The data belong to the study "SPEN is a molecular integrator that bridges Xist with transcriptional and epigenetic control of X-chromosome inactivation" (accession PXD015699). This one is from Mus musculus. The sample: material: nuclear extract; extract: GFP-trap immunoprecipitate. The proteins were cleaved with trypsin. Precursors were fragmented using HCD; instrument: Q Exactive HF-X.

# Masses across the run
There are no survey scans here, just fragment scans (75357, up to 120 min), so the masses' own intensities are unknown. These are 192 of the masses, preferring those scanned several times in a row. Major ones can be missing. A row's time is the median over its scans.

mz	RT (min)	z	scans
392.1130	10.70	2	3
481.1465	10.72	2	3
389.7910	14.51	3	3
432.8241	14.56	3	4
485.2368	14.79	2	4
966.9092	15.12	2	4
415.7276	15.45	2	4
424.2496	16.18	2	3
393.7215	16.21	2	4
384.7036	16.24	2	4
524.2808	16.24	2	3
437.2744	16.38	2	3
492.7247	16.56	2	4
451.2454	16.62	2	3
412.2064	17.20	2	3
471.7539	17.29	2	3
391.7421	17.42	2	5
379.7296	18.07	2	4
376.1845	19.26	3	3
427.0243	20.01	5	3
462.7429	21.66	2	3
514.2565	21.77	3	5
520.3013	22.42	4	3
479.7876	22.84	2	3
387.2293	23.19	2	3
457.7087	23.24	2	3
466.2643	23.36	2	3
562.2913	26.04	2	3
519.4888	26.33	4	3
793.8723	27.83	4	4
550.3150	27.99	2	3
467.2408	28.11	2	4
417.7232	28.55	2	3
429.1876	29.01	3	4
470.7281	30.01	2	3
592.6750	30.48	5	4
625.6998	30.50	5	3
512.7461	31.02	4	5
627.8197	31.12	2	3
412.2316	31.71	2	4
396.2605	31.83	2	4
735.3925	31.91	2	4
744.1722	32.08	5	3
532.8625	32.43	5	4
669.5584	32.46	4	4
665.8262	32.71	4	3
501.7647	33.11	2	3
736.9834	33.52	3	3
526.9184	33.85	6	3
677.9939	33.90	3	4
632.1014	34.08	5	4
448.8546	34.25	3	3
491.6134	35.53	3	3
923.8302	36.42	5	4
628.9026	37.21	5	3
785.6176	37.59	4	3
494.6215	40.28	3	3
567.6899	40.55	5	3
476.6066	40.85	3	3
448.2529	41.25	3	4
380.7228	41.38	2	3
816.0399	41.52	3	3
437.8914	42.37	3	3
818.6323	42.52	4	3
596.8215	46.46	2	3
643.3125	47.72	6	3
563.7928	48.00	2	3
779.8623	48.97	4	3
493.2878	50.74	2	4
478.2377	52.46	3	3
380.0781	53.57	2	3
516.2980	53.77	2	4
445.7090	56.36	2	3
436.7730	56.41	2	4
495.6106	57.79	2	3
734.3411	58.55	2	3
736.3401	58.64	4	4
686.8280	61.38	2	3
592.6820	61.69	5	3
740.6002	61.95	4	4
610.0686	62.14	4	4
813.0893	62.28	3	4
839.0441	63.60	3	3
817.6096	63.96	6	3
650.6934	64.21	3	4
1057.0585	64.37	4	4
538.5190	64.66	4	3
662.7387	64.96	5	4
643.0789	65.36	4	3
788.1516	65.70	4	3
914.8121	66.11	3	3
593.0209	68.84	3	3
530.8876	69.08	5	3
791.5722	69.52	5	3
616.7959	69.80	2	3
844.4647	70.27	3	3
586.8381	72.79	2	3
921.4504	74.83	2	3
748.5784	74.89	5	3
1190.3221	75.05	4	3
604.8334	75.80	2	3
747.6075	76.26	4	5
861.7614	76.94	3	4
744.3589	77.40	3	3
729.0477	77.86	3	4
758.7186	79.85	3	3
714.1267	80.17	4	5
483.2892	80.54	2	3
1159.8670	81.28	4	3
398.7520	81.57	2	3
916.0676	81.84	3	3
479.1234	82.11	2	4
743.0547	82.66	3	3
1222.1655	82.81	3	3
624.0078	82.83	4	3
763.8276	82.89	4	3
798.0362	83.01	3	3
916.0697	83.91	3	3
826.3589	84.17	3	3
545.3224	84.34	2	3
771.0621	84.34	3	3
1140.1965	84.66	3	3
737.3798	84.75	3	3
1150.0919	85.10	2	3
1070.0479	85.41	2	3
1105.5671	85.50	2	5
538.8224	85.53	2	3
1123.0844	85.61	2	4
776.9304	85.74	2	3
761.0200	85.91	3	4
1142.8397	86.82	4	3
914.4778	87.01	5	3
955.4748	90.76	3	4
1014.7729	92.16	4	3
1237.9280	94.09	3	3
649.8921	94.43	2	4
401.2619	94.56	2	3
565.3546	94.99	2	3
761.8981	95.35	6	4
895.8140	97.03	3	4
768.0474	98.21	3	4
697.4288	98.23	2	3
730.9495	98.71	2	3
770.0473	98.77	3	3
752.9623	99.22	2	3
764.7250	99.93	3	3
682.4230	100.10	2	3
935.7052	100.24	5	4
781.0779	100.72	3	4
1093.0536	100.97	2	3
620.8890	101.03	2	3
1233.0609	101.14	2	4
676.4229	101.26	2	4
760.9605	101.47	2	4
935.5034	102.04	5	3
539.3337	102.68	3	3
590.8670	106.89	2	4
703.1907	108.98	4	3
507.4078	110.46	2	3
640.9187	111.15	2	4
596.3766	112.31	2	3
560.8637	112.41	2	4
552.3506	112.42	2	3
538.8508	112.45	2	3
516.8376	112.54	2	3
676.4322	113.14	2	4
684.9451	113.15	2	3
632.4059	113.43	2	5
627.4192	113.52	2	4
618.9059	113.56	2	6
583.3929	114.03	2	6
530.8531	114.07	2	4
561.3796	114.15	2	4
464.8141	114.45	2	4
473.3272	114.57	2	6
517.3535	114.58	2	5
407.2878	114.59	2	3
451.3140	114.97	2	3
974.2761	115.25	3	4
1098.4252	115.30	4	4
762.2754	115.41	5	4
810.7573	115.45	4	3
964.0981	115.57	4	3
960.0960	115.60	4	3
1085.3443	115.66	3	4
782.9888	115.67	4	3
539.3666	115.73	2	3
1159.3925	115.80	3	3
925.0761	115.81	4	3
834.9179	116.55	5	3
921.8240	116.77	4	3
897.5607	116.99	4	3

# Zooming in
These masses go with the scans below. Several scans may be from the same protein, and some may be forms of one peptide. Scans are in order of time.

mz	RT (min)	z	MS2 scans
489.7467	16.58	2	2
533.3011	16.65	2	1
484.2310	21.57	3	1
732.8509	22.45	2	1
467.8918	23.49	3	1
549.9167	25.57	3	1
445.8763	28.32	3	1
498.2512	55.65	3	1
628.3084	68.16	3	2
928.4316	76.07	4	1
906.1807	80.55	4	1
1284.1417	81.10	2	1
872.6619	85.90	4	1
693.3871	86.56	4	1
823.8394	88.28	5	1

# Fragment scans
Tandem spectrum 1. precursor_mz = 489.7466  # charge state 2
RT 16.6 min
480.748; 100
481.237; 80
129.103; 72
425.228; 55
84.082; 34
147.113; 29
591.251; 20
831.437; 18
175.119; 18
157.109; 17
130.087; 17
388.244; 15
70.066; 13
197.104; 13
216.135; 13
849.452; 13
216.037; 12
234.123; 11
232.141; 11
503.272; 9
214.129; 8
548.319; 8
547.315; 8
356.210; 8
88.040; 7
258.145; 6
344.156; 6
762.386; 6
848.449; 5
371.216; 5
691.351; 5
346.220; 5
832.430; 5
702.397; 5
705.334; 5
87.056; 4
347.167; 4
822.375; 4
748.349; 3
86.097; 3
Annotated peaks: y1+ +R (175.12), y2+ +G (232.14), y3+ +R (388.24), y4+ +D (503.27), b2+ +GR (214.13), b5+ +FDD (591.25), y1-H2O+ (157.11), y3-NH3+ (371.22), y6-NH3+ (748.35), b2-NH3+ (197.10), precursor-H2O++ (480.75), precursor-NH3++ (481.24), imm. D (88.04)
Likeliest peptide: GRFDDRGR (0.98)
From: ATP-dependent RNA helicase DDX3X (Ddx3x, Q62167)

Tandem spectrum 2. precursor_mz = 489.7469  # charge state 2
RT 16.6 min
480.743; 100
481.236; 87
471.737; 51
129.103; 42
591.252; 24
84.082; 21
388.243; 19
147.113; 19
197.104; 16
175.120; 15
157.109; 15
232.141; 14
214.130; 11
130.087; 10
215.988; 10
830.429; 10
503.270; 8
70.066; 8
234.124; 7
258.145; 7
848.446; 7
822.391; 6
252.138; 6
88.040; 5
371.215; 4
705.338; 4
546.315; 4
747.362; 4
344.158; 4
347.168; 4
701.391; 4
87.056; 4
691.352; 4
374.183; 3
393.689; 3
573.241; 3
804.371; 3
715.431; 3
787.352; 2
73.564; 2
Same precursor as scan 1 and at about the same time. Recurring here: scan 1's b2+, b5+, y1+, y2+, y3+ and y4+.
Annotated peaks: y1+ +R (175.12), y2+ +G (232.14), y3+ +R (388.24), y4+ +D (503.27), y4++ (252.14), b2+ +GR (214.13), b5+ +FDD (591.25), b6+ +R (747.36), b6++ (374.18), b7+ +G (804.37), y1-H2O+ (157.11), y3-NH3+ (371.22), b2-NH3+ (197.10), b5-H2O+ (573.24), b7-NH3+ (787.35), b7-H2O++ (393.69), precursor-H2O++ (480.74), precursor-NH3++ (481.24), imm. D (88.04)
Likeliest peptide: GRFDDRGR (0.98)
From: ATP-dependent RNA helicase DDX3X (Ddx3x, Q62167)

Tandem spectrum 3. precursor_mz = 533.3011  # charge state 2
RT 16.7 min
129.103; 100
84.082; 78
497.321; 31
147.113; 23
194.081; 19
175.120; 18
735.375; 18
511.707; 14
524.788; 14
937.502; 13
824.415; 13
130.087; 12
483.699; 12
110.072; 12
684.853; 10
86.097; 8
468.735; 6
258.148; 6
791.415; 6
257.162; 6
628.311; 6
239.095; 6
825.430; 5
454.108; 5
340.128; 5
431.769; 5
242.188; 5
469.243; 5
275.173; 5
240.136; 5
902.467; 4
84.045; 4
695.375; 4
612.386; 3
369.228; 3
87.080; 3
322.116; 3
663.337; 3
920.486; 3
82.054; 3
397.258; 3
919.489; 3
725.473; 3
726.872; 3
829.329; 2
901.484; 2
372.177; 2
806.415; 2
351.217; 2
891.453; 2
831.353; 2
Annotated peaks: y1+ +K (147.11), y2+ +Q (275.17), y5+ +EYK (695.38), y6+ +E (824.42), y7+ +L (937.50), b2+ +KL (242.19), b5+ +EEY (663.34), b7+ +KQ (919.49), y1-H2O+ (129.10), y1-NH3+ (130.09), y2-H2O+ (257.16), y2-NH3+ (258.15), y6-H2O+ (806.42), b7-H2O+ (901.48), b7-NH3+ (902.47), precursor-NH3++ (524.79), int. LEE (372.18), imm. E-H2O (84.05), imm. K-NH3 (84.08), imm. L/I (86.10), b7+ isotope (920.49)
Likeliest peptide: KLEEYKQK (0.99)
From: Regulation of nuclear pre-mRNA domain-containing protein 1B (Rprd1b, Q9CSU0)

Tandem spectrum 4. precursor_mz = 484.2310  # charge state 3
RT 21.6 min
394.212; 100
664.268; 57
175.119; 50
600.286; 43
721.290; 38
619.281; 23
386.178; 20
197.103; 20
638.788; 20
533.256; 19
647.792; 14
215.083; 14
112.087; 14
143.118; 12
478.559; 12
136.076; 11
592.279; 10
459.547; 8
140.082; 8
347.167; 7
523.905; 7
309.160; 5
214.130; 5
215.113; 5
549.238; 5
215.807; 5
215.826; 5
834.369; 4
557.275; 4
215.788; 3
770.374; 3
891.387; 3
Annotated peaks: y1+ +R (175.12), y3+ +GD (347.17), y6++ +GGR (309.16), y8++ +GI (394.21), y10++ +YD (533.26), y12++ +GD (619.28), b2+ +GR (214.13), b4+ +GD (386.18), b5+ +Y (549.24), b6+ +D (664.27), b7+ +G (721.29), b8+ +I (834.37), b9+ +G (891.39), b13++ (638.79), y6-NH3+ (600.29), b2-NH3+ (197.10), precursor-NH3+++ (478.56), imm. R-NH3 (112.09), imm. Y (136.08)
Likeliest peptide: GRGDYDGIGGRGDR (0.99)
From: ATP-dependent RNA helicase DDX3X (Ddx3x, Q62167)

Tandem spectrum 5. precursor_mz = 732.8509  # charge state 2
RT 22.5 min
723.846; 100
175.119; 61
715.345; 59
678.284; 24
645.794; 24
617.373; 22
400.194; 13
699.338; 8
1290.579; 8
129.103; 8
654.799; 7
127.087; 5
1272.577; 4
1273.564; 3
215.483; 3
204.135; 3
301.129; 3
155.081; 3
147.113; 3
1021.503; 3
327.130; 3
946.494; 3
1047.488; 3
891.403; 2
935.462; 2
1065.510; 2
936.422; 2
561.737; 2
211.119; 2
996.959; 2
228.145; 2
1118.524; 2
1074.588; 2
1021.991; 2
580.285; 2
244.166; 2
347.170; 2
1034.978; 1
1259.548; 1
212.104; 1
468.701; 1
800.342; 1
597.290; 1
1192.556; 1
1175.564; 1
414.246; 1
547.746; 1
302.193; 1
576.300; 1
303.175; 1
Annotated peaks: y1+ +R (175.12), y3+ +GD (347.17), y10+ (1065.51), b2+ +GR(me) (228.15), b4+ +GD (400.19), b6+ +YD (678.28), b11+ (1118.52), b12+ +G (1175.56), b13+ +D (1290.58), b13++ (645.79), y10-H2O+ (1047.49), b2-NH3+ (211.12), b13-H2O+ (1272.58), b13-NH3+ (1273.56), precursor-H2O++ (723.85)
Likeliest peptide: GR(me)GDYDGIGGRGDR (0.40); alternatively anything else (0.60)
From: ATP-dependent RNA helicase DDX3X (Ddx3x, Q62167), if the peptide is right

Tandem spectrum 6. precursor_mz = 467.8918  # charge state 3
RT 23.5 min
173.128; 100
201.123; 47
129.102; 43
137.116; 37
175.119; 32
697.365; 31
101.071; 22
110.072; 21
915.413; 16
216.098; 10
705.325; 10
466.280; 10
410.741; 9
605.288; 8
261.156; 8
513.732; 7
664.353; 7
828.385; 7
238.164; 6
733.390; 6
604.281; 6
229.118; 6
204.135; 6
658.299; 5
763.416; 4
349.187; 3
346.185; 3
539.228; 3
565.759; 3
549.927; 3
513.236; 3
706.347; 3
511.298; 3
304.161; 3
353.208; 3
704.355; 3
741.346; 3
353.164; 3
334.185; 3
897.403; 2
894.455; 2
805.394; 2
Annotated peaks: y2+ +NK (261.16), y4+ +HL (511.30), y6+ +DD (741.35), y7+ +S (828.39), y8+ +S (915.41), y10++ +SQ (565.76), b2+ +SL (201.12), y1-H2O+ (129.10), y8-H2O+ (897.40), y9-H2O++ (513.24), y9-NH3++ (513.73), a2+ (173.13), int. SQ (216.10), imm. Q (101.07), imm. H (110.07)
Likeliest peptide: SLASQSSDDHLNK (0.99)
From: Nuclear envelope pore membrane protein POM 121 (Pom121, Q8K3Z9)

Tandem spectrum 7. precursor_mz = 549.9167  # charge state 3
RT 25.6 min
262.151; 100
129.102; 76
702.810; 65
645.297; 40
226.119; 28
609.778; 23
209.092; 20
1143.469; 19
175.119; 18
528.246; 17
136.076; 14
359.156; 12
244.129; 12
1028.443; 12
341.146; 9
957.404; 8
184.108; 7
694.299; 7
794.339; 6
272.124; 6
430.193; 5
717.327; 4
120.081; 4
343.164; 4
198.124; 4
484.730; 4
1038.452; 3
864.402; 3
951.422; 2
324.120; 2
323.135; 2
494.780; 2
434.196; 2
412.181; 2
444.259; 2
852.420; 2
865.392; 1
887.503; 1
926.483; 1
Annotated peaks: y1+ +R (175.12), y2+ +S (262.15), y4+ +GD (434.20), y9++ (484.73), y10++ +S (528.25), y11++ +Y (609.78), y12++ +A (645.30), y13++ +D (702.81), b2+ +DK (244.13), b3+ +D (359.16), b4+ +A (430.19), y4-NH3++ (209.09), y7-NH3+ (717.33), y8-NH3+ (864.40), y9-NH3+ (951.42), y10-NH3+ (1038.45), y13-NH3++ (694.30), b2-H2O+ (226.12), b3-H2O+ (341.15), b4-H2O+ (412.18), imm. F (120.08), imm. Y (136.08)
Likeliest peptide: DKDAYSSFGSRGDSR (0.99)
From: ATP-dependent RNA helicase DDX3X (Ddx3x, Q62167)

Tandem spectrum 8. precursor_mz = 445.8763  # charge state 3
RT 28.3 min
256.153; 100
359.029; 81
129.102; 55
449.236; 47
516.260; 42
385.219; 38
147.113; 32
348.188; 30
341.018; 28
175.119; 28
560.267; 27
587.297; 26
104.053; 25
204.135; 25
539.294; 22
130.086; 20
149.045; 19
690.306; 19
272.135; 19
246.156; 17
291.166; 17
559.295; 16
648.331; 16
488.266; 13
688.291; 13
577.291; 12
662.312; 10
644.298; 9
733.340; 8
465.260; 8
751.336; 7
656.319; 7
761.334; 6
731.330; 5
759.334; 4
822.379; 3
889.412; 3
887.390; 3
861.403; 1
Annotated peaks: no assignments
Likeliest peptide: no peptide assigned

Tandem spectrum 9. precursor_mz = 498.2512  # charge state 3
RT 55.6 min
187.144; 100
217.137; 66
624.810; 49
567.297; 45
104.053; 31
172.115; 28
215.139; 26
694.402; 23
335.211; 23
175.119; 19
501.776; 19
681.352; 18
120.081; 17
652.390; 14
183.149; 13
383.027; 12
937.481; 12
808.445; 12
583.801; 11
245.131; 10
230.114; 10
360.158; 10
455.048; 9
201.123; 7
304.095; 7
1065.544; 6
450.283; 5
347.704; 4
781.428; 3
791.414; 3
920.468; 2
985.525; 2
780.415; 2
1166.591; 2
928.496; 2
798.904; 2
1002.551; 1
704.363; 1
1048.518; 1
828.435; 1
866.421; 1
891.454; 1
Annotated peaks: y1+ +R (175.12), y5++ (335.21), y8+ +GFE (1002.55), y8++ (501.78), y9++ +M (567.30), y10++ +D (624.81), y11++ +L (681.35), b2+ +ML (245.13), b3+ +D (360.16), y5-NH3+ (652.39), y6-NH3+ (781.43), y7-NH3+ (928.50), y8-NH3+ (985.53), a2+ (217.14), int. DMG (304.10), imm. M (104.05), imm. F (120.08)
Likeliest peptide: MLDMGFEPQIRR (0.99)
From: ATP-dependent RNA helicase DDX3X (Ddx3x, Q62167) (or a close relative)
Probably mixed in: TLLTQENPFFRK/3 at m/z 498.61, with b2+ (215.14), y3+ (450.28), y5+ (694.40), y6+ (808.45), y7+ (937.48), y8+ (1065.54), y9+ (1166.59)

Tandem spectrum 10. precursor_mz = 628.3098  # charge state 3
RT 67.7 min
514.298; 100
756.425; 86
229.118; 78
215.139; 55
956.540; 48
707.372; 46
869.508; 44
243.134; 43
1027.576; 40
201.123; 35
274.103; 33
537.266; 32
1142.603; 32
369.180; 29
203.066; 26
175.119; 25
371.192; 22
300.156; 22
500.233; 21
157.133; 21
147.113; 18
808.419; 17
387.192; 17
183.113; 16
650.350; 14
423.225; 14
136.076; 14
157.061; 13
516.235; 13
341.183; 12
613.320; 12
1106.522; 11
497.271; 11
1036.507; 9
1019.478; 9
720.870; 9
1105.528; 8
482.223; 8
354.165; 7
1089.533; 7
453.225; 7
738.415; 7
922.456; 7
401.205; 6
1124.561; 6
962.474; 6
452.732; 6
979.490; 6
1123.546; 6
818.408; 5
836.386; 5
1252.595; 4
Annotated peaks: y1+ +K (147.11), y3+ +FE (423.23), y4+ +N (537.27), y5+ +I (650.35), y6+ +G (707.37), y7+ +T (808.42), y8+ +N (922.46), y9+ +G (979.49), y10+ +G (1036.51), y11+ +S (1123.55), b2+ +LE (243.13), b3+ +Q (371.19), b4+ +E (500.23), b5+ +L (613.32), y8-H2O++ (452.73), y8-NH3++ (453.23), y10-NH3+ (1019.48), y11-H2O+ (1105.53), y11-NH3+ (1106.52), y12-H2O+ (1252.60), b3-NH3+ (354.17), b4-H2O+ (482.22), a2+ (215.14)
Likeliest peptide: LEQELFSGGNTGINFEK (0.99)
From: ATP-dependent RNA helicase DDX3X (Ddx3x, Q62167) (or a close relative)
Probably mixed in: IDASLEIPLER/2 at m/z 628.35, with y1+ (175.12), b2+ (229.12), b3+ (300.16), y4+ (514.30), y6+ (756.43), y7+ (869.51), y8+ (956.54), y9+ (1027.58), y10+ (1142.60)

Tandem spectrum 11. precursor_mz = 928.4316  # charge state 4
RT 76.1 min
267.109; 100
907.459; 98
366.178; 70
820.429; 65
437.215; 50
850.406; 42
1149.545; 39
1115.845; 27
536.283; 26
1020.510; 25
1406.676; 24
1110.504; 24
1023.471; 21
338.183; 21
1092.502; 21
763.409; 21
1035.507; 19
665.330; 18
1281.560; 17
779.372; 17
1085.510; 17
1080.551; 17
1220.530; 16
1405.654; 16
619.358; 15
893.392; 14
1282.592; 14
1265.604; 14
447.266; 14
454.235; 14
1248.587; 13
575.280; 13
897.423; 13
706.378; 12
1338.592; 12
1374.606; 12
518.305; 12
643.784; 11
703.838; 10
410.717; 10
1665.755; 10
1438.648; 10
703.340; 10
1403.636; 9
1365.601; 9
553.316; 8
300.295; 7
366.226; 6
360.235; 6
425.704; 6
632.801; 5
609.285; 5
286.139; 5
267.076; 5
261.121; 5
Annotated peaks: y3+ +KGR (360.24), y4+ +S (447.27), y5+ +A (518.31), y6+ +T (619.36), y7+ +S (706.38), y8+ +G (763.41), y9+ +G (820.43), y9++ (410.72), y10+ +S (907.46), y10++ (454.24), y11+ +Q (1035.51), y12+ +N (1149.55), y12++ (575.28), y13++ +D (632.80), y15+ +SS (1438.65), y17+ +LN (1665.76), b12++ (643.78), b19++ (1023.47), b24++ (1281.56), b25++ +N (1338.59), int. GLD (286.14)
Likeliest peptide: S(ph)HVAVENALGLDQQFAGLDLNSSDNQSGGSTASKGR (0.80); alternatively anything else (0.20)
From: ATP-dependent RNA helicase DDX3X (Ddx3x, Q62167), if the peptide is right

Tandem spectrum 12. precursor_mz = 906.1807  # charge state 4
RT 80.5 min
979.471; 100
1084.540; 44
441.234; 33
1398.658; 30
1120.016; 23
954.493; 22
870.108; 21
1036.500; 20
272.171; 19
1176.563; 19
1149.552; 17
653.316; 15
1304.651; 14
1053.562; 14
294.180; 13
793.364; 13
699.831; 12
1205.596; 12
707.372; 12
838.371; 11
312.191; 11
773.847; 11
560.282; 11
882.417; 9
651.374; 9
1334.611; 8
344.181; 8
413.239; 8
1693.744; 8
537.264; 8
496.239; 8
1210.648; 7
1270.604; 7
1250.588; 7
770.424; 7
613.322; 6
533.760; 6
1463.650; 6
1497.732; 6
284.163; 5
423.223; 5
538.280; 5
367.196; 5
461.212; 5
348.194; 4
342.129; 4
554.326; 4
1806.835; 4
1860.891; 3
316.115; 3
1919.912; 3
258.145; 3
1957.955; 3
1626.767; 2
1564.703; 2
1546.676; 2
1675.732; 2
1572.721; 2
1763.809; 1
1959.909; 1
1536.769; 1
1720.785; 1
Compared with scan 10, the neutral mass is about 1738.79 Da heavier. Shared peaks include scan 10's y3+, y4+, y6+, y9+ and y10+.
Annotated peaks: y3+ +FEK (423.22), y4+ +N (537.26), y6+ +GI (707.37), y9+ +GNT (979.47), y10+ +G (1036.50), y12+ +FS (1270.60), y19++ (1084.54), b19++ (1120.02), b20++ +L (1176.56), y2-H2O+ (258.15), b25-H2O++ (1398.66), int. LFS (348.19)
Likeliest peptide: SDEDDWSKPLPPSERLEQELFSGGNTGINFEK (0.90)
From: ATP-dependent RNA helicase DDX3X (Ddx3x, Q62167) (or a close relative)

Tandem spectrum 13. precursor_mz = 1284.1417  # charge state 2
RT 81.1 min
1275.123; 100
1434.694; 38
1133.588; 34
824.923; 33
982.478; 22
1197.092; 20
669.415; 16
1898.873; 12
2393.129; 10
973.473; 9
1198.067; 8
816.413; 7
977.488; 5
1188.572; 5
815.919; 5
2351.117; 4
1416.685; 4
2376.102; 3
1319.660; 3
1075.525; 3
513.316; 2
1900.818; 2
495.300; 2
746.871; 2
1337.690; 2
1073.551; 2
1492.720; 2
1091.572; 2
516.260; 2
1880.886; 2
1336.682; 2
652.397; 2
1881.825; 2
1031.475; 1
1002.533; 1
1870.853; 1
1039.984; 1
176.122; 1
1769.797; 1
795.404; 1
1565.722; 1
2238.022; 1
Relative to scan 9, this peptide measures about 1074.54 Da heavier. Recurring here: that scan's y8+. Shifted by that mass: that scan's b2+ to 1319.66 (b11+ here), b3+ to 1434.69 (b12+ here).
Annotated peaks: y5+ (669.42), y8+ +GFE (1002.53), y9+ +M (1133.59), y12+ +MLD (1492.72), y12++ (746.87), y13++ +R (824.92), y16++ +EAD (982.48), y17++ +D (1039.98), b9+ (1075.53), b11+ +ML (1319.66), b12+ +D (1434.69), b13+ +M (1565.72), b15+ +GF (1769.80), b16+ +E (1898.87), b20+ (2393.13), b20++ (1197.09), y5-NH3+ (652.40), y13-H2O++ (815.92), y13-NH3++ (816.41), y16-H2O++ (973.47), y17-NH3++ (1031.48), b10-H2O+ (1188.57), b12-H2O+ (1416.69), b16-H2O+ (1880.89), b16-NH3+ (1881.83), b20-NH3+ (2376.10), a16+ (1870.85), precursor-H2O++ (1275.12), int. PQIR (495.30), int. DRML (516.26)
Likeliest peptide: YLVLDEADRMLDMGFEPQIRR (0.99)
From: ATP-dependent RNA helicase DDX3X (Ddx3x, Q62167) (or a close relative)

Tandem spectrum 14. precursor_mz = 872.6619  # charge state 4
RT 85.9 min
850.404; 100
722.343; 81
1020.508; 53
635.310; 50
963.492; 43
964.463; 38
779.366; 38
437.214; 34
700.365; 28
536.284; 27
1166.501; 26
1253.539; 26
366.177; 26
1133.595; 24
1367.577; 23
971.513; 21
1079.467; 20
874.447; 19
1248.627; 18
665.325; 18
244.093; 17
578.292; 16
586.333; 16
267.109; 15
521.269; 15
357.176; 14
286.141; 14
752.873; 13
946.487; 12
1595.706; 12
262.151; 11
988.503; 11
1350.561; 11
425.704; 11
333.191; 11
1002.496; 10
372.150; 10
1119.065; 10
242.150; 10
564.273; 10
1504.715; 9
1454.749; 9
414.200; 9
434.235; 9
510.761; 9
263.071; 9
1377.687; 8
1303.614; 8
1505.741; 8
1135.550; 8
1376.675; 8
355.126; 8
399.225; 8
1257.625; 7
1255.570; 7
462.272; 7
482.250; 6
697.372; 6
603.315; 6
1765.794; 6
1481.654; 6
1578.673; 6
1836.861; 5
Annotated peaks: y2+ +SR (262.15), y3+ +A (333.19), y4+ +T (434.24), y5+ +S (521.27), y6+ +G (578.29), y7+ +G (635.31), y8+ +S (722.34), y11+ +DNQ (1079.47), y12+ +S (1166.50), y13+ +S (1253.54), y14+ +N (1367.58), y16+ +DL (1595.71), y18+ +GL (1765.79), b2+ +(ac)-SH (267.11), b3+ +V (366.18), b4+ +A (437.21), b5+ +V (536.28), b6+ +E (665.33), b7+ +N (779.37), b8+ +A (850.40), b8++ (425.70), b9+ +L (963.49), b9++ (482.25), b10+ +G (1020.51), b10++ (510.76), b11+ +L (1133.60), b12+ +D (1248.63), b13+ +Q (1376.68), b14++ +Q (752.87), y14-NH3+ (1350.56), y16-NH3+ (1578.67), b10-H2O+ (1002.50), int. ALG (242.15), int. EN (244.09), int. GLD (286.14), int. LDQ (357.18), int. DQQ (372.15), int. VAVE (399.23), int. AVEN (414.20), b13+ isotope (1377.69)
Likeliest peptide: (ac)-SHVAVENALGLDQQFAGLDLNSSDNQSGGSTASR (0.99)
From: a variant or close relative of ATP-dependent RNA helicase DDX3X (Ddx3x, Q62167)

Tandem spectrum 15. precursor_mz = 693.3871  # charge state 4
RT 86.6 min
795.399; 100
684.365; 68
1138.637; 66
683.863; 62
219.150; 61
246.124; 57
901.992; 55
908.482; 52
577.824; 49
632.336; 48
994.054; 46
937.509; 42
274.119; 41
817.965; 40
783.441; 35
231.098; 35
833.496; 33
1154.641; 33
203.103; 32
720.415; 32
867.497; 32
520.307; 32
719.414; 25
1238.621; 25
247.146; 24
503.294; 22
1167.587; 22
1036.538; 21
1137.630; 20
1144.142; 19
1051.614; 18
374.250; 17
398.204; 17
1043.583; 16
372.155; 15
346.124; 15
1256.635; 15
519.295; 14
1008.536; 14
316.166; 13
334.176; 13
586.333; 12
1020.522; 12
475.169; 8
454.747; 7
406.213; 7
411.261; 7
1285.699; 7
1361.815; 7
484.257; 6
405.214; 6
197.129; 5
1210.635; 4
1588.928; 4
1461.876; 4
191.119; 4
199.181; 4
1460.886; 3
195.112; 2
Annotated peaks: y3+ +ARK (374.25), y4+ +E (503.29), y5+ +E (632.34), y6+ +Y (795.40), y6++ (398.20), y7+ +I (908.48), y7++ (454.75), y8+ +Q (1036.54), y15++ (901.99), y16++ +A (937.51), y17++ +L (994.05), y18++ +V (1043.58), b3+ +(pyro)-QYP (372.16), int. PISL (411.26)
Likeliest peptide: (pyro)-QYPISLVLAPTRELAVQIYEEARK (0.90)
From: ATP-dependent RNA helicase DDX3X (Ddx3x, Q62167) (or a close relative)
Probably mixed in: VFSAFITVLQMK/2 at m/z 692.39, with b2+ (247.15), b3+ (334.18), b4+ (405.21), y3+ (406.21), y4+ (519.30), y6+ (719.41), y10+ (1137.63)

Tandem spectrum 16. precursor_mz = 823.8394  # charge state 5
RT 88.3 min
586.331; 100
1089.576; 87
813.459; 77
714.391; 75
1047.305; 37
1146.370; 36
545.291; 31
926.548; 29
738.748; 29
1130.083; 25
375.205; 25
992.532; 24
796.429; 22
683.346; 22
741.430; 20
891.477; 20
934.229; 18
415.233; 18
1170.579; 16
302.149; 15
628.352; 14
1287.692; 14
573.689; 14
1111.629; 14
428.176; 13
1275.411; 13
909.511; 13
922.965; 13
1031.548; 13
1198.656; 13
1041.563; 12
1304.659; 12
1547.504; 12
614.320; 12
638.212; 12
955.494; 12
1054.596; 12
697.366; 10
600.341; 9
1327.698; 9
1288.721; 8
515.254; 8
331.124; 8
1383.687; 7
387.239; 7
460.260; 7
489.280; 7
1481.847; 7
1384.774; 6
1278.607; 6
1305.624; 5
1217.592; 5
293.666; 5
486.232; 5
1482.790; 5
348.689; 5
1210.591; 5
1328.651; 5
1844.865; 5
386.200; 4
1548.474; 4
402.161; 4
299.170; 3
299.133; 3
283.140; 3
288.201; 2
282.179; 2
Annotated peaks: y7+ (683.35), y8+ +L (796.43), y9+ +L (909.51), y14+ (1384.77), y15+ +P (1481.85), y15++ (741.43), y25++ (1287.69), b37+++ (1304.66), b3-H2O+ (299.13), b4-H2O+ (428.18)
Likeliest peptide: SQTEQTQPLSLSLKPDPLAHLSMMPPPPALLLAEAAHGK (0.60); alternatively anything else (0.40)
From: Isoform 4 of Transcription factor 7-like 2 (Tcf7l2, Q924A0-4) (or a close relative), if the peptide is right

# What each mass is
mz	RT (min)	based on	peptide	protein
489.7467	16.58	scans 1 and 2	GRFDDRGR	Ddx3x
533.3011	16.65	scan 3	KLEEYKQK	Rprd1b
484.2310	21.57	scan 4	GRGDYDGIGGRGDR	Ddx3x
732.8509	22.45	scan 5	GR(me)GDYDGIGGRGDR (only a guess)	Ddx3x, if the peptide is right
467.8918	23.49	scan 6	SLASQSSDDHLNK	Pom121
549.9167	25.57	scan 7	DKDAYSSFGSRGDSR	Ddx3x
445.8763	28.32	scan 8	unknown	-
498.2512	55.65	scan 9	MLDMGFEPQIRR	Ddx3x (or a close relative)
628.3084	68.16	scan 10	LEQELFSGGNTGINFEK	Ddx3x (or a close relative)
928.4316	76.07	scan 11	S(ph)HVAVENALGLDQQFAGLDLNSSDNQSGGSTASKGR (uncertain)	Ddx3x, if the peptide is right
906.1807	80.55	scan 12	SDEDDWSKPLPPSERLEQELFSGGNTGINFEK	Ddx3x (or a close relative)
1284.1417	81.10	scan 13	YLVLDEADRMLDMGFEPQIRR	Ddx3x (or a close relative)
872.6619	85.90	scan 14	(ac)-SHVAVENALGLDQQFAGLDLNSSDNQSGGSTASR	a variant or close relative of Ddx3x
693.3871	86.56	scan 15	(pyro)-QYPISLVLAPTRELAVQIYEEARK	Ddx3x (or a close relative)
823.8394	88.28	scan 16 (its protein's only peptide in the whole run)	SQTEQTQPLSLSLKPDPLAHLSMMPPPPALLLAEAAHGK (uncertain)	Tcf7l2 (or a close relative), if the peptide is right (rests on one peptide)

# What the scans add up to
- Scans 1, 2, 4, 7, 9, 10, 12, 13, 14 and 15: 9 peptides of ATP-dependent RNA helicase DDX3X (Ddx3x, Q62167) or of its close relatives. Scans 5 and 11 may belong here too.